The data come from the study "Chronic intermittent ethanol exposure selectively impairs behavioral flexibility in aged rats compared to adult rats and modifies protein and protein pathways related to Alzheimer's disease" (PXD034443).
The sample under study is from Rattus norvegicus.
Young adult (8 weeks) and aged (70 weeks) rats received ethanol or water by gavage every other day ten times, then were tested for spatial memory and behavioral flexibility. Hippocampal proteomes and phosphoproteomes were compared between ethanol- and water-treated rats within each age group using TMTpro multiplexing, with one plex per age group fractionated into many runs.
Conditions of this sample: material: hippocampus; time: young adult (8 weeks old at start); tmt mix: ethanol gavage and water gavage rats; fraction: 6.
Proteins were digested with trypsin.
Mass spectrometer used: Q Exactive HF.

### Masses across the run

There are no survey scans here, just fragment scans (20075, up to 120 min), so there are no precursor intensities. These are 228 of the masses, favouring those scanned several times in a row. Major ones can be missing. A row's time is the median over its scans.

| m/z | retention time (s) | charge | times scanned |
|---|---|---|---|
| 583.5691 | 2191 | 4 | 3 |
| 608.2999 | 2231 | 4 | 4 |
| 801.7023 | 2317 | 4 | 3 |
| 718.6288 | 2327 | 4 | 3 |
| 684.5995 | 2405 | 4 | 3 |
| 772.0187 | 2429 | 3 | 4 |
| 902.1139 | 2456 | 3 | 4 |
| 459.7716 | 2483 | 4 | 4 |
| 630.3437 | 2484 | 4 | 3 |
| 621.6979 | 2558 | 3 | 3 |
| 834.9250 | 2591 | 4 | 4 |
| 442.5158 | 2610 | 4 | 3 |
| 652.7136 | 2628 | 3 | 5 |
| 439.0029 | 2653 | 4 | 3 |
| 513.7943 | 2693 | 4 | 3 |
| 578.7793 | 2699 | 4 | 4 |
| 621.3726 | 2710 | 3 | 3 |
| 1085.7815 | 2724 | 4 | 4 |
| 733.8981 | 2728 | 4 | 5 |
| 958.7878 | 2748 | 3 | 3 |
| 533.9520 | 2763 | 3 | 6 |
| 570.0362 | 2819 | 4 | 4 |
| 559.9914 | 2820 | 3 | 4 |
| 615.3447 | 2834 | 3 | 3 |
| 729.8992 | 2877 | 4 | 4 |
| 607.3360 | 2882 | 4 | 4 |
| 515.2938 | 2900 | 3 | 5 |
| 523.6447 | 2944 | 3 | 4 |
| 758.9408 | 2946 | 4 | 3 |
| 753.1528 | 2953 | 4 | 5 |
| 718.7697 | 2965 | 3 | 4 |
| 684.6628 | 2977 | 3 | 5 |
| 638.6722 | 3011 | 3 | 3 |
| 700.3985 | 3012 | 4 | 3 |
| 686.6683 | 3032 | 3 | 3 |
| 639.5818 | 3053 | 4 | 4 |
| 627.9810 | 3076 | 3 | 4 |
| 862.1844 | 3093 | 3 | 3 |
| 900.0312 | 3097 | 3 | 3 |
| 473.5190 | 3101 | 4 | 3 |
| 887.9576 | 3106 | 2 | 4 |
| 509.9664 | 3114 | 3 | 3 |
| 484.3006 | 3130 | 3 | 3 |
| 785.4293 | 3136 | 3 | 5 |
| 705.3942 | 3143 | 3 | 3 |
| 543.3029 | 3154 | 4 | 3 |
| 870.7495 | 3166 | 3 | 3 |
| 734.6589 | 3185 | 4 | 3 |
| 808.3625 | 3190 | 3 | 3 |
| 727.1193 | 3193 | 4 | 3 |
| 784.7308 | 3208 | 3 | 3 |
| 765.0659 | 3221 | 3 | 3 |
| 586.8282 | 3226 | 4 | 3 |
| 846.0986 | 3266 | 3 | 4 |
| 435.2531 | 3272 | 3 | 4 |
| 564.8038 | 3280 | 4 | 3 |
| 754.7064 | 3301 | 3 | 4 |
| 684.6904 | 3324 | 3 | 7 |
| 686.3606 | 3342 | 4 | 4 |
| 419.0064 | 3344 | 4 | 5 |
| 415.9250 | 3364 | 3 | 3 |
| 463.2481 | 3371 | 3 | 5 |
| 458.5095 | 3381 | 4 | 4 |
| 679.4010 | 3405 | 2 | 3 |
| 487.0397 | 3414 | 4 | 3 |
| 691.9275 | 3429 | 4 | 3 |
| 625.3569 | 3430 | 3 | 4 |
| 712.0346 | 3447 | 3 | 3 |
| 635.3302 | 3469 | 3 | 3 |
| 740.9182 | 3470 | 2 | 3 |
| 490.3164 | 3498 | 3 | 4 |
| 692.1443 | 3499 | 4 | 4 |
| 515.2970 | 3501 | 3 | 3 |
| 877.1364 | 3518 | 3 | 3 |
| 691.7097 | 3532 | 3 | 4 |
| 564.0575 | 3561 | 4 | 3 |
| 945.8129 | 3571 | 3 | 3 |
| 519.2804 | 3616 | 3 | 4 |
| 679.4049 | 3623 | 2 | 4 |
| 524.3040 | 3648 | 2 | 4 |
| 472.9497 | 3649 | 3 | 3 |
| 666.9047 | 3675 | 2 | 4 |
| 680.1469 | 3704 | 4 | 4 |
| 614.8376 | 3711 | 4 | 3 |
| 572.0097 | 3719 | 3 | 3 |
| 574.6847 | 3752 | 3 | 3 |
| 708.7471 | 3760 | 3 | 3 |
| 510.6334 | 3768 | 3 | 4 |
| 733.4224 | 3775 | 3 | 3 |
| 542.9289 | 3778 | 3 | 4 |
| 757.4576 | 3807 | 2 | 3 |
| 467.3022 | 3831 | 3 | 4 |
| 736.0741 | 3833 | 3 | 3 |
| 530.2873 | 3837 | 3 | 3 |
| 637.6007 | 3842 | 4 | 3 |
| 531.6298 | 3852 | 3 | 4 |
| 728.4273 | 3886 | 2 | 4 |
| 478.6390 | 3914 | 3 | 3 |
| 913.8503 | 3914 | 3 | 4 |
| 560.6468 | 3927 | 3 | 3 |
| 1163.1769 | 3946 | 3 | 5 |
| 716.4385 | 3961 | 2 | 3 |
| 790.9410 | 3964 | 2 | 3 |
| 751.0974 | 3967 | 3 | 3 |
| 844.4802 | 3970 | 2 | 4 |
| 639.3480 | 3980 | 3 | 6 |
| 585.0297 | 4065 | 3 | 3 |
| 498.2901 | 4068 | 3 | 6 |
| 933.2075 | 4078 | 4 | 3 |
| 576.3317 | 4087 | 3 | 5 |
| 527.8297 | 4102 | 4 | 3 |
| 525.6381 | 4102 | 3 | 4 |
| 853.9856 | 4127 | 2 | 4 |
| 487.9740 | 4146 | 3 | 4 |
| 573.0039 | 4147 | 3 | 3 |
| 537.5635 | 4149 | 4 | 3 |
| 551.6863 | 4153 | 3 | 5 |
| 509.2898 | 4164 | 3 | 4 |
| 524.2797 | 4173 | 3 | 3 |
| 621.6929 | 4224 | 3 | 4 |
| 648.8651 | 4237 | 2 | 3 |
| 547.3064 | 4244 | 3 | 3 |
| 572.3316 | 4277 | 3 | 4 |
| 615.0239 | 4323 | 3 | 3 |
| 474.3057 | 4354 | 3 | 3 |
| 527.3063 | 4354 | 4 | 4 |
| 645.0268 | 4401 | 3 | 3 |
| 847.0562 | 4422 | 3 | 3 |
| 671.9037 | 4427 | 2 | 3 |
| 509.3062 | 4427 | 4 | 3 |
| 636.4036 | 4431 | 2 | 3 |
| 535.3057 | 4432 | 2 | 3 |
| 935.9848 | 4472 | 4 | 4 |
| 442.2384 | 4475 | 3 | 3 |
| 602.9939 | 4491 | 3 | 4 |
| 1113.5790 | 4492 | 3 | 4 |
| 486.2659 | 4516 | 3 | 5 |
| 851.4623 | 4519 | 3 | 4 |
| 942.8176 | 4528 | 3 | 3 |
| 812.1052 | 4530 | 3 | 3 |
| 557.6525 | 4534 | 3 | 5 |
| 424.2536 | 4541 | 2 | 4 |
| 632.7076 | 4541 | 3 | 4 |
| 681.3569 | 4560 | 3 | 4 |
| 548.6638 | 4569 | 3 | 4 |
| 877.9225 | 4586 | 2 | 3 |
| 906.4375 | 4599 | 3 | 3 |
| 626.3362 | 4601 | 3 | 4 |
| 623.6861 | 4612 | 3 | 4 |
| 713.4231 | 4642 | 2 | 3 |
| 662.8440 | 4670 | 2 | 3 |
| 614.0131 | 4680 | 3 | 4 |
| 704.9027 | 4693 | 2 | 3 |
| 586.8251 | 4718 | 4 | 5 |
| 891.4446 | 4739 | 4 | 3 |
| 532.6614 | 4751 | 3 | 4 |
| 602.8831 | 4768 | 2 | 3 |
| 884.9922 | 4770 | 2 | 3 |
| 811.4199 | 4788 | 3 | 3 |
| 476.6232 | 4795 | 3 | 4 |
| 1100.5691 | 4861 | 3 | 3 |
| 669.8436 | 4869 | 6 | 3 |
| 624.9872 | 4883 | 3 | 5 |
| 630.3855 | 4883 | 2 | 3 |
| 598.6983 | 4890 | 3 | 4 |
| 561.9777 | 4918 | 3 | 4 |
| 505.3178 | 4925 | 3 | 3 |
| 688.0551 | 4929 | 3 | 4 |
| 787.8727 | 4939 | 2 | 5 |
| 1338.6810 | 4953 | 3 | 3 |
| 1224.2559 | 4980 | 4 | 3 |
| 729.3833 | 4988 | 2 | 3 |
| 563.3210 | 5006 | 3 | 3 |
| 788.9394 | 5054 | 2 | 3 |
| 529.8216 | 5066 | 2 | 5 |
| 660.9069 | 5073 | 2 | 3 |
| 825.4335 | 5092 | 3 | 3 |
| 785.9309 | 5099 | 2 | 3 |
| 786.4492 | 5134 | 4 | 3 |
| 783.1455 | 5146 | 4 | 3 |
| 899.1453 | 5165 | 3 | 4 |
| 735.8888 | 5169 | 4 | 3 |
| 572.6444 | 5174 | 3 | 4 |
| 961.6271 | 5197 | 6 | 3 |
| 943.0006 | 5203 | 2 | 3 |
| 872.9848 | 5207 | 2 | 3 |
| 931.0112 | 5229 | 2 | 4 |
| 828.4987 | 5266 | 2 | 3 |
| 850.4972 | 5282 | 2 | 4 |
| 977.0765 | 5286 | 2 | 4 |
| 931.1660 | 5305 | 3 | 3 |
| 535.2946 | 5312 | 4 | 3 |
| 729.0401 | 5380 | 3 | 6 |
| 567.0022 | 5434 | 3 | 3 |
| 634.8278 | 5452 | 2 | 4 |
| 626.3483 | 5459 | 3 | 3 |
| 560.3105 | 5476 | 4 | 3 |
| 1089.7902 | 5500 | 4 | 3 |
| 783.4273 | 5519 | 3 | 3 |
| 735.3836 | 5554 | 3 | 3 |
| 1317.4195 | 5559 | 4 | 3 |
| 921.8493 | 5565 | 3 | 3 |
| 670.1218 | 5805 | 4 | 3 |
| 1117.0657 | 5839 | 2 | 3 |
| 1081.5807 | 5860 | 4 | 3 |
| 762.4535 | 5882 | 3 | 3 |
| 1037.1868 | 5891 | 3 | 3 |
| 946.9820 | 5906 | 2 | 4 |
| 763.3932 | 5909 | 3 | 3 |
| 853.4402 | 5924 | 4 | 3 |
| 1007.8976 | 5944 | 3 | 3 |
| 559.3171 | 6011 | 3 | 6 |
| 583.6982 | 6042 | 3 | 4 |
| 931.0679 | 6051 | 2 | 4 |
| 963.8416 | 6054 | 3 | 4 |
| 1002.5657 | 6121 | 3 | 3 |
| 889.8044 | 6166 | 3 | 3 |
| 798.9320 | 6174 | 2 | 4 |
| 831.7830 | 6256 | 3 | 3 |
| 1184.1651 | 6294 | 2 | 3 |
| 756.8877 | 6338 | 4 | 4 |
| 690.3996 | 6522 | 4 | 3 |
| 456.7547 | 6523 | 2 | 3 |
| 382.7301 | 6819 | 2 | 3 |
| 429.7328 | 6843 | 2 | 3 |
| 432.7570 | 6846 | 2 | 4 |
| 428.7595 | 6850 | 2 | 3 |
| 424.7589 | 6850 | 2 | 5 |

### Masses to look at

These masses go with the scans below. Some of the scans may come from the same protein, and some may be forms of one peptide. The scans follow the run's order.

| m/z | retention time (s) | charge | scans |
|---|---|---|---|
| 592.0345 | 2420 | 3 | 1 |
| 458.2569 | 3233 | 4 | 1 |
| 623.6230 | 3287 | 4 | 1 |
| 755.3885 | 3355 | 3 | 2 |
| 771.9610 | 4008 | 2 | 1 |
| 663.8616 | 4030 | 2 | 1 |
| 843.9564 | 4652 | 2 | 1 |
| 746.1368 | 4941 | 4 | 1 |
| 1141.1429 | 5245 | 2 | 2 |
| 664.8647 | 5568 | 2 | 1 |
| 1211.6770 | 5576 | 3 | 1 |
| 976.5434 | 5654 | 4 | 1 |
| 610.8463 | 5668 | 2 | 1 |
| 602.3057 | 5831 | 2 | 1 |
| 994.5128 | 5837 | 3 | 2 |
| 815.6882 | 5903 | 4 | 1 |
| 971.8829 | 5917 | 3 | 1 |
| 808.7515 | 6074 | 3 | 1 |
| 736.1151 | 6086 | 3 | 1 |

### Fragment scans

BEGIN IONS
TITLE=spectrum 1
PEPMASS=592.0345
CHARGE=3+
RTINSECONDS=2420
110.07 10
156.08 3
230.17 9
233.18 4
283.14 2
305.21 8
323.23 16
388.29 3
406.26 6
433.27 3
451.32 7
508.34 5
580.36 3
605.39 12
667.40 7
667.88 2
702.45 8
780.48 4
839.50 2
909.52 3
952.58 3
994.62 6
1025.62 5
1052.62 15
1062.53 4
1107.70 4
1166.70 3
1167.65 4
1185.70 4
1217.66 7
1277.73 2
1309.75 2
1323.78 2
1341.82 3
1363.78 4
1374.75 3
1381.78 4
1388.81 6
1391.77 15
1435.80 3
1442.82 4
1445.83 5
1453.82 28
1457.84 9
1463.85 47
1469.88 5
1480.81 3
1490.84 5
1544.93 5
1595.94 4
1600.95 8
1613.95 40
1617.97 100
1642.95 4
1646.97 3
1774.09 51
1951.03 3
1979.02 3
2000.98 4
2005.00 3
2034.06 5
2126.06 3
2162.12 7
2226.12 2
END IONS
Labelled peaks: 1774.09 [precursor], 305.21 [cleaved tag], 451.32 [y1], 667.40 [y3], 994.62 [b3], 780.48 [y4], 1107.70 [b4], 433.27 [b1], 1341.82 [y6], 909.52 [y5], 580.36 [y2], 1323.78 [b6]
Ranking:
1) [TMTpro]-QK[TMTpro]ELSEK[TMTpro], good
Protein: Lysine--tRNA ligase (Kars1, Q5XIM7)

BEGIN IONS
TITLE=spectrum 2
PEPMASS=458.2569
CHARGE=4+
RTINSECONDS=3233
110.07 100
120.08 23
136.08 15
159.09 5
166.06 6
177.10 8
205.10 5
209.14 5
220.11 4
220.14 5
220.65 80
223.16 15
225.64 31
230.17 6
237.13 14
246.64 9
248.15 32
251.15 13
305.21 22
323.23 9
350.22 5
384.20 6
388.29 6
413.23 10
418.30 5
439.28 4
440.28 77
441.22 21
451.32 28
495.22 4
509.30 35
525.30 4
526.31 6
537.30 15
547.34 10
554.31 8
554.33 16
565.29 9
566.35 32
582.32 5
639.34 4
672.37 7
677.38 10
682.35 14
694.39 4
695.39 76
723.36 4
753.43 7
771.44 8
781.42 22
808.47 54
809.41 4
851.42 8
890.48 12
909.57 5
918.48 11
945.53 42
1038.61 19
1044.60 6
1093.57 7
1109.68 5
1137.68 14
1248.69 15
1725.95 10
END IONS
Labelled peaks: 110.07 [Imm-H], 695.39 [y3], 808.47 [y4], 945.53 [y5], 566.35 [y2], 451.32 [y1], 120.08 [Imm-F], 305.21 [cleaved tag], 441.22 [internal GFVH], 554.33 [a2], 223.16 [internal HI-CO], 1248.69 [y8], 136.08 [Imm-Y], 237.13 [internal VH], 251.15 [internal HI], 677.38 [y3-H2O], 565.29 [b2-NH3], 177.10 [internal GF-CO], 384.20 [internal FVH], 1044.60 [y6], 205.10 [internal GF], 209.14 [internal VH-CO], 582.32 [b2], 350.22 [internal VHI], 495.22 [internal HIED], 639.34 [b3]
Ranking:
1) [TMTpro]-NYGFVHIEDK[TMTpro], firm
Protein: RNA-binding protein 4B (Rbm4b, Q64LC9)

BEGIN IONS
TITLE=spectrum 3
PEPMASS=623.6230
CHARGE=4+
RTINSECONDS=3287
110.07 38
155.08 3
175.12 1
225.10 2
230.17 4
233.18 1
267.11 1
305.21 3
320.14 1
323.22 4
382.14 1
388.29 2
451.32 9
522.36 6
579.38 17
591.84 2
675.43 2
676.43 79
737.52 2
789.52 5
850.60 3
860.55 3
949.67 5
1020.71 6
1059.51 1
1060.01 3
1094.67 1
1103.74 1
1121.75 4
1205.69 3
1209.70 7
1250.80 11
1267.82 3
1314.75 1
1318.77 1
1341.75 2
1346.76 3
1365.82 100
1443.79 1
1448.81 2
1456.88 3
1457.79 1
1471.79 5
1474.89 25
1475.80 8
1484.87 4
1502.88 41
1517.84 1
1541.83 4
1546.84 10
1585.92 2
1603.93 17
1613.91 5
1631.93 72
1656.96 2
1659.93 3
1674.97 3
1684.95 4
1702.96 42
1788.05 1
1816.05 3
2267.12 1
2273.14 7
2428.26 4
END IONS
Labelled peaks: 1365.82 [b7], 676.43 [y4], 1631.93 [b9], 1702.96 [b10], 1502.88 [b8], 110.07 [Imm-H], 1474.89 [a8], 1603.93 [a9], 579.38 [y3], 1250.80 [b6], 451.32 [y1], 1020.71 [b4], 522.36 [y2], 1613.91 [b9-H2O], 949.67 [b3], 789.52 [y5], 1121.75 [b5], 1684.95 [b10-H2O], 1484.87 [b8-H2O], 1674.97 [a10], 1816.05 [b11], 155.08 [internal PG], 860.55 [y6], 850.60 [b2], 305.21 [cleaved tag], 737.52 [b1], 267.11 [internal HE], 1103.74 [b5-H2O], 382.14 [internal EDH], 1788.05 [a11]
Ranking:
1) [TMTpro]-K[TMTpro]IVATEDHEALPGAK[TMTpro], firm
Protein: N-acetylaspartate synthetase (Nat8l, D3ZVU9)

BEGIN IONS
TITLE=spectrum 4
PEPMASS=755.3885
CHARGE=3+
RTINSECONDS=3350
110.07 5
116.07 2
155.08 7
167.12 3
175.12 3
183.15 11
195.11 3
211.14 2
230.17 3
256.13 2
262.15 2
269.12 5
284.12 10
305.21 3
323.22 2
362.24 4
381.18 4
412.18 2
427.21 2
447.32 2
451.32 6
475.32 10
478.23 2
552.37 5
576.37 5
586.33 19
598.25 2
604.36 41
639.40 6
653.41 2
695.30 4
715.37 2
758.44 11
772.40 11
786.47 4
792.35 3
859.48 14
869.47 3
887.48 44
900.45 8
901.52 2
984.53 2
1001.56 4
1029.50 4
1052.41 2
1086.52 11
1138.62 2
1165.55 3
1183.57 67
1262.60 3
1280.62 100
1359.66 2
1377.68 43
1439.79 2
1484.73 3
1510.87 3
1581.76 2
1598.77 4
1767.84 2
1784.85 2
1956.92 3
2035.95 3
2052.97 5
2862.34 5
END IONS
Labelled peaks: 1280.62 [y12], 1183.57 [y11], 887.48 [b6], 1377.68 [y13], 604.36 [b3], 586.33 [y5], 859.48 [a6], 1086.52 [y10], 758.44 [b5], 772.40 [y7], 475.32 [b2], 284.12 [internal EPG], 900.45 [y8], 155.08 [internal PG], 576.37 [a3], 381.18 [internal PGEP], 1029.50 [y9], 362.24 [b1], 167.12 [internal PP-CO], 175.12 [y1], 869.47 [b6-H2O], 1165.55 [y11-H2O], 195.11 [internal PP], 305.21 [cleaved tag], 1262.60 [y12-H2O], 447.32 [a2], 598.25 [internal PGEQGE], 262.15 [y2], 1359.66 [y13-H2O], 984.53 [b7], 478.23 [internal PGEPP], 412.18 [internal PGEQ], 715.37 [y6]
Ranking:
1) [TMTpro]-GLEPGEPPPGEQGEPQVSR, firm
Protein: Uncharacterized protein C9orf40 homolog (Q66H24)

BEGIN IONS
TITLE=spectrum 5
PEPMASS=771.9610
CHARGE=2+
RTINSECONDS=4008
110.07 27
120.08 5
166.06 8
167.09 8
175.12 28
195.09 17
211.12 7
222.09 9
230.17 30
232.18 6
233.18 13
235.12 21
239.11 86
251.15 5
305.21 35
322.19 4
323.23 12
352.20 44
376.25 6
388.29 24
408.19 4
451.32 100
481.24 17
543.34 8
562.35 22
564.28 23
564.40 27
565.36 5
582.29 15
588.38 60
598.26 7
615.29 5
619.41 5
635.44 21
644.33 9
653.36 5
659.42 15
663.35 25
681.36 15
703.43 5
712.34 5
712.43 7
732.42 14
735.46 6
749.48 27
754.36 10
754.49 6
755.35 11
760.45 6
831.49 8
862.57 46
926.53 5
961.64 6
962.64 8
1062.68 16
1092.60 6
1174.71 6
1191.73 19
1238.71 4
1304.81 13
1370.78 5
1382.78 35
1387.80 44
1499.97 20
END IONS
Labelled peaks: 451.32 [y1], 239.11 [b2], 862.57 [y5], 352.20 [b3], 305.21 [cleaved tag], 749.48 [y4], 564.40 [y2], 110.07 [Imm-H], 663.35 [b6-H2O], 564.28 [b5-H2O], 635.44 [y3], 1191.73 [y8], 481.24 [b4], 1062.68 [y7], 582.29 [b5], 681.36 [b6], 1304.81 [y9], 211.12 [a2], 712.43 [y10-H2O++], 961.64 [y6], 1092.60 [b10], 1174.71 [y8-NH3], 251.15 [internal HI], 653.36 [a6]
Ranking:
1) THIETVINALK[TMTpro], firm
Protein: AP-2 complex subunit alpha-2 (Ap2a2, P18484)

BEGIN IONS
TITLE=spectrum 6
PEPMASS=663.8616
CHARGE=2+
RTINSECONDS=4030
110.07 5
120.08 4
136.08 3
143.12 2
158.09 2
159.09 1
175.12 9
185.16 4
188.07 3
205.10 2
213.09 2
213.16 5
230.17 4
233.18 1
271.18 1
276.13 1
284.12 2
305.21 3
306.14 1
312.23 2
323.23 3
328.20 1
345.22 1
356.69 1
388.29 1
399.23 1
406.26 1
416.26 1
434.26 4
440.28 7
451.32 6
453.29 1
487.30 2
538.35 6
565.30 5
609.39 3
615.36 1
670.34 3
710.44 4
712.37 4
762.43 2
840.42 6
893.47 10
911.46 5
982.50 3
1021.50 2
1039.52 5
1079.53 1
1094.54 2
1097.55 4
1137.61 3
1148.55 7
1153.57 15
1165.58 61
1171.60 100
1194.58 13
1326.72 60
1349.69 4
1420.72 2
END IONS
Labelled peaks: 1326.72 [precursor], 893.47 [y8], 175.12 [y1], 840.42 [b4], 911.46 [b5], 1039.52 [b7], 565.30 [b2], 712.37 [b3], 434.26 [b1], 120.08 [Imm-F], 305.21 [cleaved tag], 982.50 [b6], 762.43 [y7], 1021.50 [b7-H2O], 158.09 [y1-NH3], 487.30 [y5], 328.20 [y3-NH3], 416.26 [y4], 345.22 [y3], 271.18 [y2-NH3], 399.23 [y4-NH3], 615.36 [y6], 406.26 [a1]
Ranking:
1) [TMTpro]-EMFQAAGIR, firm
Protein: CCA tRNA nucleotidyltransferase 1, mitochondrial (Trnt1, Q4VBH2)

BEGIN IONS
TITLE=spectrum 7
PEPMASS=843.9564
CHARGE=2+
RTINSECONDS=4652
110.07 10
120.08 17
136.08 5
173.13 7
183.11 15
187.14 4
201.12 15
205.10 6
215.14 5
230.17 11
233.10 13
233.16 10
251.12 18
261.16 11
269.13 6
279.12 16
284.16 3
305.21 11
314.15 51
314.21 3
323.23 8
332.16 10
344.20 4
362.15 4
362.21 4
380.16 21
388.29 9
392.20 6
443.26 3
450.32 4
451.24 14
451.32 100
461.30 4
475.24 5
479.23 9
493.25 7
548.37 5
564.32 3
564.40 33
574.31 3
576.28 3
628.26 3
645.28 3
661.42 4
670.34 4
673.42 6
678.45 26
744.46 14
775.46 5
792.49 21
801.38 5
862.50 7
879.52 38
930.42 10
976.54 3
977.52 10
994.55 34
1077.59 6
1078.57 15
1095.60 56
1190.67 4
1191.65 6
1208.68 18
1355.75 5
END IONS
Labelled peaks: 451.32 [y1], 1095.60 [y7], 314.15 [b3-H2O], 879.52 [y5], 994.55 [y6], 564.40 [y2], 678.45 [y3], 792.49 [y4], 380.16 [internal TMF], 1208.68 [y8], 251.12 [internal MF-CO], 120.08 [Imm-F], 279.12 [internal MF], 1078.57 [y7-NH3], 201.12 [b2], 183.11 [b2-H2O], 451.24 [a4], 233.10 [internal TM], 305.21 [cleaved tag], 261.16 [internal FL], 233.16 [internal FL-CO], 977.52 [y6-NH3], 332.16 [b3], 479.23 [b4], 493.25 [internal TMFL], 173.13 [a2], 862.50 [y5-NH3], 1191.65 [y8-NH3], 1077.59 [y7-H2O], 205.10 [internal TM-CO], 392.20 [internal MFL], 775.46 [y4-NH3], 1355.75 [y9], 215.14 [internal LT], 344.20 [internal FLT-H2O], 661.42 [y3-NH3], 362.15 [internal TMF-H2O], 1190.67 [y8-H2O], 187.14 [internal LT-CO], 362.21 [internal FLT], 574.31 [b5-H2O], 976.54 [y6-H2O]
Ranking:
1) VTMFLTDSNNIK[TMTpro], firm
Protein: Lysine--tRNA ligase (Kars1, Q5XIM7)

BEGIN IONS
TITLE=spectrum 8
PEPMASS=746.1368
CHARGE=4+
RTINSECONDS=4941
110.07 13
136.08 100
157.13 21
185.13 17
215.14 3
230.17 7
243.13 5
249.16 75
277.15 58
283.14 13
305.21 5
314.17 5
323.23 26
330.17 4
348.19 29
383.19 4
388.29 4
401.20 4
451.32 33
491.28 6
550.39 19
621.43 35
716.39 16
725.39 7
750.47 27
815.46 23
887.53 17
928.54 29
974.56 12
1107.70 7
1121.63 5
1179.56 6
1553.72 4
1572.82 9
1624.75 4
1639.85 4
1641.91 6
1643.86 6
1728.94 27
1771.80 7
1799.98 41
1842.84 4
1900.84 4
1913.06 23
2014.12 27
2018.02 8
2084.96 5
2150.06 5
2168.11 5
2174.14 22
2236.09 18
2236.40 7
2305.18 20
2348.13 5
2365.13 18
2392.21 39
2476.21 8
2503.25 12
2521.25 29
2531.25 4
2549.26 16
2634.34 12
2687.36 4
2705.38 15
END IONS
Labelled peaks: 136.08 [Imm-Y], 621.43 [y3], 451.32 [y1], 750.47 [y4], 550.39 [y2], 887.53 [y5], 110.07 [Imm-H], 974.56 [y6], 1121.63 [y7], 305.21 [cleaved tag], 314.17 [internal ALE], 330.17 [internal LES], 401.20 [internal ALES]
Ranking:
1) [TMTpro]-YLALESMC[Carbamidomethyl]TLASSEFSHEAVK[TMTpro], good
Protein: AP-2 complex subunit alpha-2 (Ap2a2, P18484)

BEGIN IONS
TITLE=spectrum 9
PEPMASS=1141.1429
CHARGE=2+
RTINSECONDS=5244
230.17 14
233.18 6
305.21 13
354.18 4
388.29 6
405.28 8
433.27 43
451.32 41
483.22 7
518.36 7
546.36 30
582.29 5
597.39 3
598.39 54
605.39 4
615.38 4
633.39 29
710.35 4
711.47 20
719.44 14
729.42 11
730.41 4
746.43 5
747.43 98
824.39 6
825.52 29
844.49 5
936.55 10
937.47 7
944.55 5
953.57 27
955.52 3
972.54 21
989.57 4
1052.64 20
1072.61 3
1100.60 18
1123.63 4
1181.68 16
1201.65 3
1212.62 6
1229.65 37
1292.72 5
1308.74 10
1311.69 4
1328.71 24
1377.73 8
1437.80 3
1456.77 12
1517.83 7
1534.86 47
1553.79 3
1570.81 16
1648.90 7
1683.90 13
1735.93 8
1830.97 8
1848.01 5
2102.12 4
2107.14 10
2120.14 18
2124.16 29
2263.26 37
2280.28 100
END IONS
Labelled peaks: 747.43 [b4], 598.39 [y2], 1534.86 [y10], 433.27 [b1], 451.32 [y1], 1229.65 [b8], 546.36 [b2], 633.39 [b3], 825.52 [y4], 953.57 [y5], 1328.71 [b9], 972.54 [b6], 1052.64 [y6], 711.47 [y3], 1100.60 [b7], 1570.81 [b11], 1181.68 [y7], 719.44 [a4], 305.21 [cleaved tag], 1683.90 [b12], 1456.77 [b10], 729.42 [b4-H2O], 936.55 [y5-NH3], 405.28 [a1], 1735.93 [y12], 1830.97 [b13], 1517.83 [y10-NH3], 518.36 [a2], 1648.90 [y11], 483.22 [internal PQQE], 1212.62 [b8-NH3], 844.49 [b5], 944.55 [a6], 1292.72 [y8-NH3], 582.29 [internal PQQEV], 354.18 [internal PQQ], 615.38 [b3-H2O], 730.41 [b4-NH3], 605.39 [a3], 710.35 [internal PQQEVQ], 1311.69 [b9-NH3], 1437.80 [y9], 1553.79 [b11-NH3], 1201.65 [a8], 955.52 [b6-NH3], 1072.61 [a7]
Ranking:
1) [TMTpro]-QLSNPQQEVQNIFK[TMTpro], firm
Protein: AP-2 complex subunit alpha-2 (Ap2a2, P18484)

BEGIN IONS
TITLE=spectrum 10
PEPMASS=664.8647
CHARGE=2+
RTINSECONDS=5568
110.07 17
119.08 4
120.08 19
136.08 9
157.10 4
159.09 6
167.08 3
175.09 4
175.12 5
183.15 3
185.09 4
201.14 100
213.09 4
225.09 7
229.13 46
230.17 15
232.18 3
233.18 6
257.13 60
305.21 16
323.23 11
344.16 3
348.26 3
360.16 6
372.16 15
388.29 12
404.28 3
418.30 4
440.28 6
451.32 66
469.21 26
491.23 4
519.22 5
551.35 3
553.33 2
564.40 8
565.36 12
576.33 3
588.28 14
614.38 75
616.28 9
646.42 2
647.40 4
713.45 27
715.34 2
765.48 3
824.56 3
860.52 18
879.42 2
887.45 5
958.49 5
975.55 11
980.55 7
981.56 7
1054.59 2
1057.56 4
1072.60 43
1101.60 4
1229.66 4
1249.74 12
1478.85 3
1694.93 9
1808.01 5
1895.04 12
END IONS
Labelled peaks: nothing assigned
Ranking: no confident match

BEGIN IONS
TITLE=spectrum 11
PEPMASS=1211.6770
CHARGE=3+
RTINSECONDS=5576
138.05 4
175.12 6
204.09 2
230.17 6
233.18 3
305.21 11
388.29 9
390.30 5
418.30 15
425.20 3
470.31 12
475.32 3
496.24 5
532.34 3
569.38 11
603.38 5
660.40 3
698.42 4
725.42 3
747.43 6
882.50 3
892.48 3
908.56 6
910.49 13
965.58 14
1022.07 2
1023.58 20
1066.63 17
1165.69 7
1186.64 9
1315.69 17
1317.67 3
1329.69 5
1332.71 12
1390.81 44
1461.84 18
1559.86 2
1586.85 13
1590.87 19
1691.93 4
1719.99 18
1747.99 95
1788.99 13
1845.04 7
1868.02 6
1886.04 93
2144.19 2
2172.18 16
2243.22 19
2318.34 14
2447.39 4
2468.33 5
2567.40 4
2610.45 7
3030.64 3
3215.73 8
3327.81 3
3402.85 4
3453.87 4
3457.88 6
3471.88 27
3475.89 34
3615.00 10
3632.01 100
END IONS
Labelled peaks: 1747.99 [b11], 1886.04 [y18], 1390.81 [y13], 1023.58 [b8], 2243.22 [b16], 1461.84 [y14], 1719.99 [a11], 1066.63 [y10], 1315.69 [b10], 2172.18 [b15], 418.30 [b1], 2318.34 [y19], 965.58 [y9], 910.49 [b7], 1788.99 [y17], 470.31 [y4], 569.38 [y5], 305.21 [cleaved tag], 1186.64 [b9], 3215.73 [y28], 2610.45 [y21], 1165.69 [y11], 1845.04 [b12], 175.12 [y1], 908.56 [y8], 747.43 [b6], 1868.02 [y18-H2O], 603.38 [b4], 390.30 [a1], 2468.33 [b18], 496.24 [internal PPTEA], 2567.40 [b19], 2447.39 [y20], 698.42 [y6], 1691.93 [y16], 3030.64 [y25], 725.42 [internal YEK[TMTpro]], 660.40 [b5], 475.32 [b2], 892.48 [b7-H2O], 882.50 [a7], 532.34 [b3], 425.20 [internal PPTE], 2144.19 [a15], 1022.07 [b14++]
Ranking:
1) [TMTpro]-IGGAGSYIYEK[TMTpro]PPTEAPQVTGPIEVPVVR, firm
Protein: Cysteine-rich protein 2 (Crip2, P36201)

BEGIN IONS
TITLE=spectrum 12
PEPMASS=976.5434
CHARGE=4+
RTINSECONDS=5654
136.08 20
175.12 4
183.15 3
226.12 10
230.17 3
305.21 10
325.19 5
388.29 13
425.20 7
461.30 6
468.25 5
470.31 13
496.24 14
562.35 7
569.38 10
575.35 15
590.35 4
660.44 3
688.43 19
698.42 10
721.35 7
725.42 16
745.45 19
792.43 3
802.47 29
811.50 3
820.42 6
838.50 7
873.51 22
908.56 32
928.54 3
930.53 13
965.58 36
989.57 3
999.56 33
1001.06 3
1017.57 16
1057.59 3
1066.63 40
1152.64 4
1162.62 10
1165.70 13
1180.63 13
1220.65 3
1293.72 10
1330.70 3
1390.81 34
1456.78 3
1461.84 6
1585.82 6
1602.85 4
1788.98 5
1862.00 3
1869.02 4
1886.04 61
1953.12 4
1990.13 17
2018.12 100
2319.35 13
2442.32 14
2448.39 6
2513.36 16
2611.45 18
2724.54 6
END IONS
Compared with scan 11, the neutral mass is about 270.14 Da heavier. Recurring here: scan 11's y8, y9, y10, y11, y13, y14, y17 and y18. Shifted by that mass: scan 11's b1 to 688.43 (b4 here), b2 to 745.45 (b5 here), b3 to 802.47 (b6 here), b4 to 873.51 (b7 here), b5 to 930.53 (b8 here).
Labelled peaks: 2018.12 [b14], 1886.04 [y18], 1066.63 [y10], 965.58 [y9], 1390.81 [y13], 999.56 [b9-H2O], 908.56 [y8], 802.47 [b6], 873.51 [b7], 136.08 [Imm-Y], 745.45 [b5], 688.43 [b4], 1990.13 [a14], 1017.57 [b9], 2513.36 [b19], 725.42 [internal YEK[TMTpro]], 575.35 [b3], 496.24 [internal PPTEA], 2442.32 [b18], 930.53 [b8], 1180.63 [b10], 470.31 [y4], 1165.70 [y11], 569.38 [y5], 698.42 [y6], 1293.72 [b11], 226.12 [internal PQ], 305.21 [cleaved tag], 1162.62 [b10-H2O], 838.50 [internal IYEK[TMTpro]], 425.20 [internal PPTE], 562.35 [internal EK[TMTpro]], 1461.84 [y14], 1585.82 [b13], 461.30 [b2], 325.19 [internal PQV], 1788.98 [y17], 175.12 [y1], 1869.02 [y18-NH3], 1152.64 [a10], 811.50 [y7], 1456.78 [b12], 989.57 [a9], 1001.06 [b14-NH3++], 660.44 [a4]
Ranking:
1) [TMTpro]-GVNIGGAGSYIYEK[TMTpro]PPTEAPQVTGPIEVPVVR, firm
Protein: Cysteine-rich protein 2 (Crip2, P36201)

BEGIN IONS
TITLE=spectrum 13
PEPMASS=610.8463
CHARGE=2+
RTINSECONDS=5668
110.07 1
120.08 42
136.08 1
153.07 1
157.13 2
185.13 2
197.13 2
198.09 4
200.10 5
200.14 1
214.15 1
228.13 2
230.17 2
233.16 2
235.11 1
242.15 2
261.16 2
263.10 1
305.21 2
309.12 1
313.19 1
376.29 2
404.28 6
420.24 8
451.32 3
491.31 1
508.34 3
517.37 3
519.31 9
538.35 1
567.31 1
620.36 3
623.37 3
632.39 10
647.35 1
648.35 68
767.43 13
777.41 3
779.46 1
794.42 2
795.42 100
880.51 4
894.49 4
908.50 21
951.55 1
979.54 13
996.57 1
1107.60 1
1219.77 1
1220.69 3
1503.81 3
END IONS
Labelled peaks: nothing assigned
Ranking: no confident match

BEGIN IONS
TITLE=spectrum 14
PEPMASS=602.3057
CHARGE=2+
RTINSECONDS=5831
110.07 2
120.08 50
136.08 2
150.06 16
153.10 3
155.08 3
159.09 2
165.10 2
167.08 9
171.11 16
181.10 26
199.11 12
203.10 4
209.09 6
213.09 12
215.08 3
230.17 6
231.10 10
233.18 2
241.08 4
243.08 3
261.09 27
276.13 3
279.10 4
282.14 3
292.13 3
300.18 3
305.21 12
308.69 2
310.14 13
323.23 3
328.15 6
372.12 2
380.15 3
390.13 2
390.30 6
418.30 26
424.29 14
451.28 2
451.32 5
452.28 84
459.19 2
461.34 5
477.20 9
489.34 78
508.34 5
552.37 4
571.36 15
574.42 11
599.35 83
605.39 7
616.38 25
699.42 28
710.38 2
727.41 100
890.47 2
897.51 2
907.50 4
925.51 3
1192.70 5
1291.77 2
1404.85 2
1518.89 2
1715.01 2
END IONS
Labelled peaks: 727.41 [b3], 452.28 [b1], 599.35 [b2], 120.08 [Imm-F], 699.42 [a3], 261.09 [y2-H2O], 181.10 [internal PT-H2O], 171.11 [internal PT-CO], 150.06 [y1], 571.36 [a2], 424.29 [a1], 310.14 [internal PTE-H2O], 199.11 [internal PT], 213.09 [internal TE-H2O], 305.21 [cleaved tag], 231.10 [internal TE], 477.20 [y4], 328.15 [internal PTE], 907.50 [b5-H2O], 203.10 [internal TE-CO], 279.10 [y2], 276.13 [internal FQ], 925.51 [b5], 380.15 [y3], 710.38 [b3-NH3], 459.19 [y4-H2O], 897.51 [a5]
Ranking:
1) [TMTpro]-FFQPTEM, firm
Protein: AP-2 complex subunit alpha-2 (Ap2a2, P18484)

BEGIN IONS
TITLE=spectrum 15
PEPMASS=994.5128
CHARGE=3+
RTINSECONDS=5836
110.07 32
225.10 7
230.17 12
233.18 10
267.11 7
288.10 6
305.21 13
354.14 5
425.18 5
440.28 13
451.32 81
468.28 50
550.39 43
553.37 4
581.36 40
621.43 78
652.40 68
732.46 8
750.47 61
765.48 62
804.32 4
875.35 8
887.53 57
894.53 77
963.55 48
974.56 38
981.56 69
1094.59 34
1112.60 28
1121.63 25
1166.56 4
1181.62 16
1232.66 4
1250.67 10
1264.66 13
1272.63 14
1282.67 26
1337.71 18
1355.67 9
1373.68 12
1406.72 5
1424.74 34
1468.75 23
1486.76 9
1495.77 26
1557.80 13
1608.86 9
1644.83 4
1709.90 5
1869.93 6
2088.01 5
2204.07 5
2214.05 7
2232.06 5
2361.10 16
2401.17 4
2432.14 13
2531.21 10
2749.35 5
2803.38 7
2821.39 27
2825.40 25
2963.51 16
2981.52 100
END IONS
The same neutral mass as scan 8, at another charge, but 15 min later. Recurring here: that scan's y1, y2, y3, y4, y5, y6 and y7.
Labelled peaks: 2981.52 [precursor], 451.32 [y1], 621.43 [y3], 894.53 [b5], 981.56 [b6], 652.40 [b3], 765.48 [b4], 750.47 [y4], 887.53 [y5], 468.28 [b1], 963.55 [b6-H2O], 550.39 [y2], 581.36 [b2], 974.56 [y6], 1094.59 [b7-H2O], 1424.74 [y10], 110.07 [Imm-H], 1112.60 [b7], 1495.77 [y11], 1121.63 [y7], 1468.75 [b10-H2O], 1337.71 [y9], 2361.10 [b18], 1272.63 [b8], 2432.14 [b19], 1557.80 [b11], 440.28 [a1], 305.21 [cleaved tag], 1373.68 [b9], 2531.21 [b20], 1250.67 [y8], 1486.76 [b10], 1608.86 [y12], 1355.67 [b9-H2O], 732.46 [y4-H2O], 267.11 [internal HE], 225.10 [internal SH], 2214.05 [b17-H2O], 1869.93 [y14], 2232.06 [b17], 354.14 [internal SHE], 1709.90 [y13], 2204.07 [a17], 1406.72 [y10-H2O], 425.18 [internal SHEA], 2088.01 [y16], 1644.83 [b12], 1232.66 [y8-H2O], 2401.17 [y19], 553.37 [a2]
Ranking:
1) [TMTpro]-YLALESMC[Carbamidomethyl]TLASSEFSHEAVK[TMTpro], firm
Protein: AP-2 complex subunit alpha-2 (Ap2a2, P18484)

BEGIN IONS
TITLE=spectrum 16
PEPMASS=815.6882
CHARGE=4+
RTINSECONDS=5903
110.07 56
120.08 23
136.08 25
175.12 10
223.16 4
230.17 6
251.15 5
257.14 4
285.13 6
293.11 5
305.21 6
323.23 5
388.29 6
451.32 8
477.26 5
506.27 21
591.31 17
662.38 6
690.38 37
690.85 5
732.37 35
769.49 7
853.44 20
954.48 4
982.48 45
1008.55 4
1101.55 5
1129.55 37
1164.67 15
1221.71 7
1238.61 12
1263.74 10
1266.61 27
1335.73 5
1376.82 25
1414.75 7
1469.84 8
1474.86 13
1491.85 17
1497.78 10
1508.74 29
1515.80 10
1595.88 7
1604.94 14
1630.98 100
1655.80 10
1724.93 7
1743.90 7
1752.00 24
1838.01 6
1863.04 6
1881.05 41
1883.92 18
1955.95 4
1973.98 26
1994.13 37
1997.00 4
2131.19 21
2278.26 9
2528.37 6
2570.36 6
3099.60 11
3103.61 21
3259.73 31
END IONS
Labelled peaks: 110.07 [Imm-H], 982.48 [b6], 1881.05 [y13], 1129.55 [b7], 1994.13 [y14], 690.38 [b4], 732.37 [y6], 3259.73 [precursor], 1508.74 [b10], 1266.61 [b8], 1376.82 [y9], 136.08 [Imm-Y], 1752.00 [y12], 120.08 [Imm-F], 506.27 [y4], 2131.19 [y15], 853.44 [b5], 1883.92 [b13], 591.31 [b3], 1491.85 [y10], 1164.67 [y7], 1604.94 [y11], 1238.61 [a8], 1655.80 [b11], 1263.74 [y8], 175.12 [y1], 2278.26 [y16], 662.38 [a4], 2570.36 [y18], 1863.04 [y13-H2O], 305.21 [cleaved tag], 285.13 [internal FH], 2528.37 [b16], 477.26 [b2], 251.15 [internal HL], 293.11 [internal YE], 1101.55 [a7], 1997.00 [b14], 954.48 [a6], 223.16 [internal HL-CO], 257.14 [internal FH-CO]
Ranking:
1) [TMTpro]-GDNVYEFHLEFLDLVK[TMTpro]PEPAYR, firm
Protein: Very-long-chain (3R)-3-hydroxyacyl-CoA dehydratase (Hacd3, A6J5D7)

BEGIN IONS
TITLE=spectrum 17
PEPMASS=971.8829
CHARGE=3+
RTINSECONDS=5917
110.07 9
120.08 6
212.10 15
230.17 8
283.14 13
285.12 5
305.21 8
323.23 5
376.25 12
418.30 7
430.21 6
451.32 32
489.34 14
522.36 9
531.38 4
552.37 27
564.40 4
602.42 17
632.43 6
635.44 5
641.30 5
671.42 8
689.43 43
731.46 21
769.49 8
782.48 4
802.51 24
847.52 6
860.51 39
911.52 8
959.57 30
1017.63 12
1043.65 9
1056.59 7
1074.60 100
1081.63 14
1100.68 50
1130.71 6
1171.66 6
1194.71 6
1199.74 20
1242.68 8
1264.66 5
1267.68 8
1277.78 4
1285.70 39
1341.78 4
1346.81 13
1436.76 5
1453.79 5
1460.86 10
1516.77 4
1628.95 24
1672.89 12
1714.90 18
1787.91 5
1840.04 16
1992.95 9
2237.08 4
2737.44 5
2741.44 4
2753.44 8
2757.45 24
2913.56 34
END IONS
Labelled peaks: 1074.60 [b7], 1100.68 [y8], 689.43 [y3], 1285.70 [b9], 860.51 [b5], 451.32 [y1], 959.57 [b6], 552.37 [y2], 802.51 [y4], 1628.95 [y13], 731.46 [b4], 1199.74 [y9], 1714.90 [b13], 602.42 [b3], 1840.04 [y15], 212.10 [internal PN], 489.34 [b2], 283.14 [internal NPA], 1346.81 [y10], 376.25 [b1], 1460.86 [y11], 110.07 [Imm-H], 1043.65 [y7], 671.42 [y3-H2O], 1267.68 [b9-H2O], 305.21 [cleaved tag], 911.52 [y15-H2O++], 1056.59 [b7-H2O], 1171.66 [b8], 120.08 [Imm-F], 430.21 [internal PANF], 641.30 [internal PNPANF], 1453.79 [b11], 1436.76 [b11-NH3]
Ranking:
1) [TMTpro]-ALLEEVDPNPANFVGAGIIHTK[TMTpro], firm
Protein: AP-2 complex subunit alpha-2 (Ap2a2, P18484)

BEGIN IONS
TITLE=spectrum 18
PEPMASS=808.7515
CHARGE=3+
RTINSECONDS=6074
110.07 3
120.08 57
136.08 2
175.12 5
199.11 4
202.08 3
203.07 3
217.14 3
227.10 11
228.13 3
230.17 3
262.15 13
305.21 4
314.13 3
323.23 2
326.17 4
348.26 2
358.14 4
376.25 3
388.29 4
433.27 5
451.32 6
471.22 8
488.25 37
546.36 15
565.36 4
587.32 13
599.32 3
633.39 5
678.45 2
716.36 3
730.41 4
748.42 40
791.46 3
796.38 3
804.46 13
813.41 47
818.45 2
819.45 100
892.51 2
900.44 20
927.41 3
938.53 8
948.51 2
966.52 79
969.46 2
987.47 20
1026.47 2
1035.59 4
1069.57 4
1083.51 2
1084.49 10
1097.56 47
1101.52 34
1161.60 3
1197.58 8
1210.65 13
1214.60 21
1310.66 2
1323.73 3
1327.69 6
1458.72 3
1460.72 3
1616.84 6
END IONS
Labelled peaks: 819.45 [b6], 966.52 [b7], 120.08 [Imm-F], 813.41 [y7], 1097.56 [b8], 748.42 [b5], 488.25 [y4], 1101.52 [y10], 1214.60 [y11], 987.47 [y9], 900.44 [y8], 546.36 [b3], 587.32 [y5], 1210.65 [b9], 262.15 [y2], 227.10 [internal PE], 1084.49 [y10-NH3], 471.22 [y4-NH3], 938.53 [a7], 1197.58 [y11-NH3], 1327.69 [y12], 633.39 [b4], 175.12 [y1], 433.27 [b2], 326.17 [internal PEV], 730.41 [b5-H2O], 305.21 [cleaved tag], 1069.57 [a8], 199.11 [internal PE-CO], 376.25 [b1], 716.36 [y6], 1323.73 [b10], 202.08 [internal NS], 203.07 [internal SD], 1458.72 [y13], 791.46 [a6], 796.38 [y7-NH3], 228.13 [internal LN], 314.13 [internal SPE], 1310.66 [y12-NH3], 348.26 [a1], 1083.51 [y10-H2O], 948.51 [b7-H2O], 969.46 [y9-H2O]
Ranking:
1) [TMTpro]-AGLSDAFMILNSSPEVPESR, firm
Protein: Plexin domain containing 1 (Plxdc1, D3ZEE4)

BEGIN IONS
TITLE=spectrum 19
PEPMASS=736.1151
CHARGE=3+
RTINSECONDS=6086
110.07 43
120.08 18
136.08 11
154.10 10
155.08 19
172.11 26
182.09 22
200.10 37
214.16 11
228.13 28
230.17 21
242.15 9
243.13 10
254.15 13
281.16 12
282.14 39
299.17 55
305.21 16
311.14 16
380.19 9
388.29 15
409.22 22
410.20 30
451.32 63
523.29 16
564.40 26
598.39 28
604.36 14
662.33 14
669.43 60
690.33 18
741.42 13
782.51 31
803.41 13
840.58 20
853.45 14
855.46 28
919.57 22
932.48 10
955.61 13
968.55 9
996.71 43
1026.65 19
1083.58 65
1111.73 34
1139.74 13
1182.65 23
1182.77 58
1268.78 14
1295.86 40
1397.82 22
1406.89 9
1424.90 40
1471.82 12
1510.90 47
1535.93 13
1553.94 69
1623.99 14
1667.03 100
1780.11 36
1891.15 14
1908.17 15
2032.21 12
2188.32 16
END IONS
Labelled peaks: 1667.03 [y9], 1553.94 [y8], 451.32 [y1], 1182.77 [y5], 299.17 [b3], 996.71 [y3], 1295.86 [y6], 1424.90 [y7], 282.14 [b3-NH3], 200.10 [b2], 1780.11 [y10], 1111.73 [y4], 410.20 [b4-NH3], 228.13 [internal VQ], 172.11 [a2], 564.40 [y2], 409.22 [b4-H2O], 182.09 [b2-H2O], 523.29 [b5-NH3], 305.21 [cleaved tag], 1908.17 [y11], 1891.15 [y11-NH3], 1535.93 [y8-H2O], 281.16 [b3-H2O], 214.16 [internal QI-CO], 243.13 [internal LE], 242.15 [internal QI], 1406.89 [y7-H2O]
Ranking:
1) QAVQILEELADK[TMTpro]LK[TMTpro], firm
Protein: Endophilin-A2 (Sh3gl1, O35964)

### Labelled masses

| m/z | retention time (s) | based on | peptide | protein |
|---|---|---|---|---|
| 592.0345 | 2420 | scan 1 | [TMTpro]-QK[TMTpro]ELSEK[TMTpro] | Kars1 |
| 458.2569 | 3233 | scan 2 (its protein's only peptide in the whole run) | [TMTpro]-NYGFVHIEDK[TMTpro] | Rbm4b (rests on one peptide) |
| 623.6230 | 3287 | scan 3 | [TMTpro]-K[TMTpro]IVATEDHEALPGAK[TMTpro] | Nat8l |
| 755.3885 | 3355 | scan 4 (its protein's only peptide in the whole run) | [TMTpro]-GLEPGEPPPGEQGEPQVSR | Uncharacterized protein C9orf40 homolog (Q66H24) (rests on one peptide) |
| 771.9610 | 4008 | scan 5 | THIETVINALK[TMTpro] | Ap2a2 |
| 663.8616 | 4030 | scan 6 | [TMTpro]-EMFQAAGIR | Trnt1 |
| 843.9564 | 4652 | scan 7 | VTMFLTDSNNIK[TMTpro] | Kars1 |
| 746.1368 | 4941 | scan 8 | [TMTpro]-YLALESMC[Carbamidomethyl]TLASSEFSHEAVK[TMTpro] | Ap2a2 |
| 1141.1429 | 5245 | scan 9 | [TMTpro]-QLSNPQQEVQNIFK[TMTpro] | Ap2a2 |
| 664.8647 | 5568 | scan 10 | unassigned | - |
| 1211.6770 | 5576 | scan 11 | [TMTpro]-IGGAGSYIYEK[TMTpro]PPTEAPQVTGPIEVPVVR | Crip2 |
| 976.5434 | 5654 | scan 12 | [TMTpro]-GVNIGGAGSYIYEK[TMTpro]PPTEAPQVTGPIEVPVVR | Crip2 |
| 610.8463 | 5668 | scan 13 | unassigned | - |
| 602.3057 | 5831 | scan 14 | [TMTpro]-FFQPTEM | Ap2a2 |
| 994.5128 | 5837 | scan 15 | [TMTpro]-YLALESMC[Carbamidomethyl]TLASSEFSHEAVK[TMTpro] | Ap2a2 |
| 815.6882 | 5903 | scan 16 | [TMTpro]-GDNVYEFHLEFLDLVK[TMTpro]PEPAYR | Hacd3 |
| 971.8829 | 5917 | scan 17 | [TMTpro]-ALLEEVDPNPANFVGAGIIHTK[TMTpro] | Ap2a2 |
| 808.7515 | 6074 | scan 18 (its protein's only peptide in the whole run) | [TMTpro]-AGLSDAFMILNSSPEVPESR | Plxdc1 (rests on one peptide) |
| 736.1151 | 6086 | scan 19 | QAVQILEELADK[TMTpro]LK[TMTpro] | Sh3gl1 |

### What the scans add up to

- Scans 1 and 7: 2 peptides of Lysine--tRNA ligase (Kars1, Q5XIM7). These scans cover residues 68-74 and 583-594 of its 626 residues.
- Scans 5, 8, 9, 14, 15 and 17: 5 peptides of AP-2 complex subunit alpha-2 (Ap2a2, P18484). These scans cover residues 346-377, 825-831, 842-855 and 875-896 of its 938 residues.
- Scans 11 and 12: 2 peptides of Cysteine-rich protein 2 (Crip2, P36201). These scans cover residues 66-97 of its 208 residues.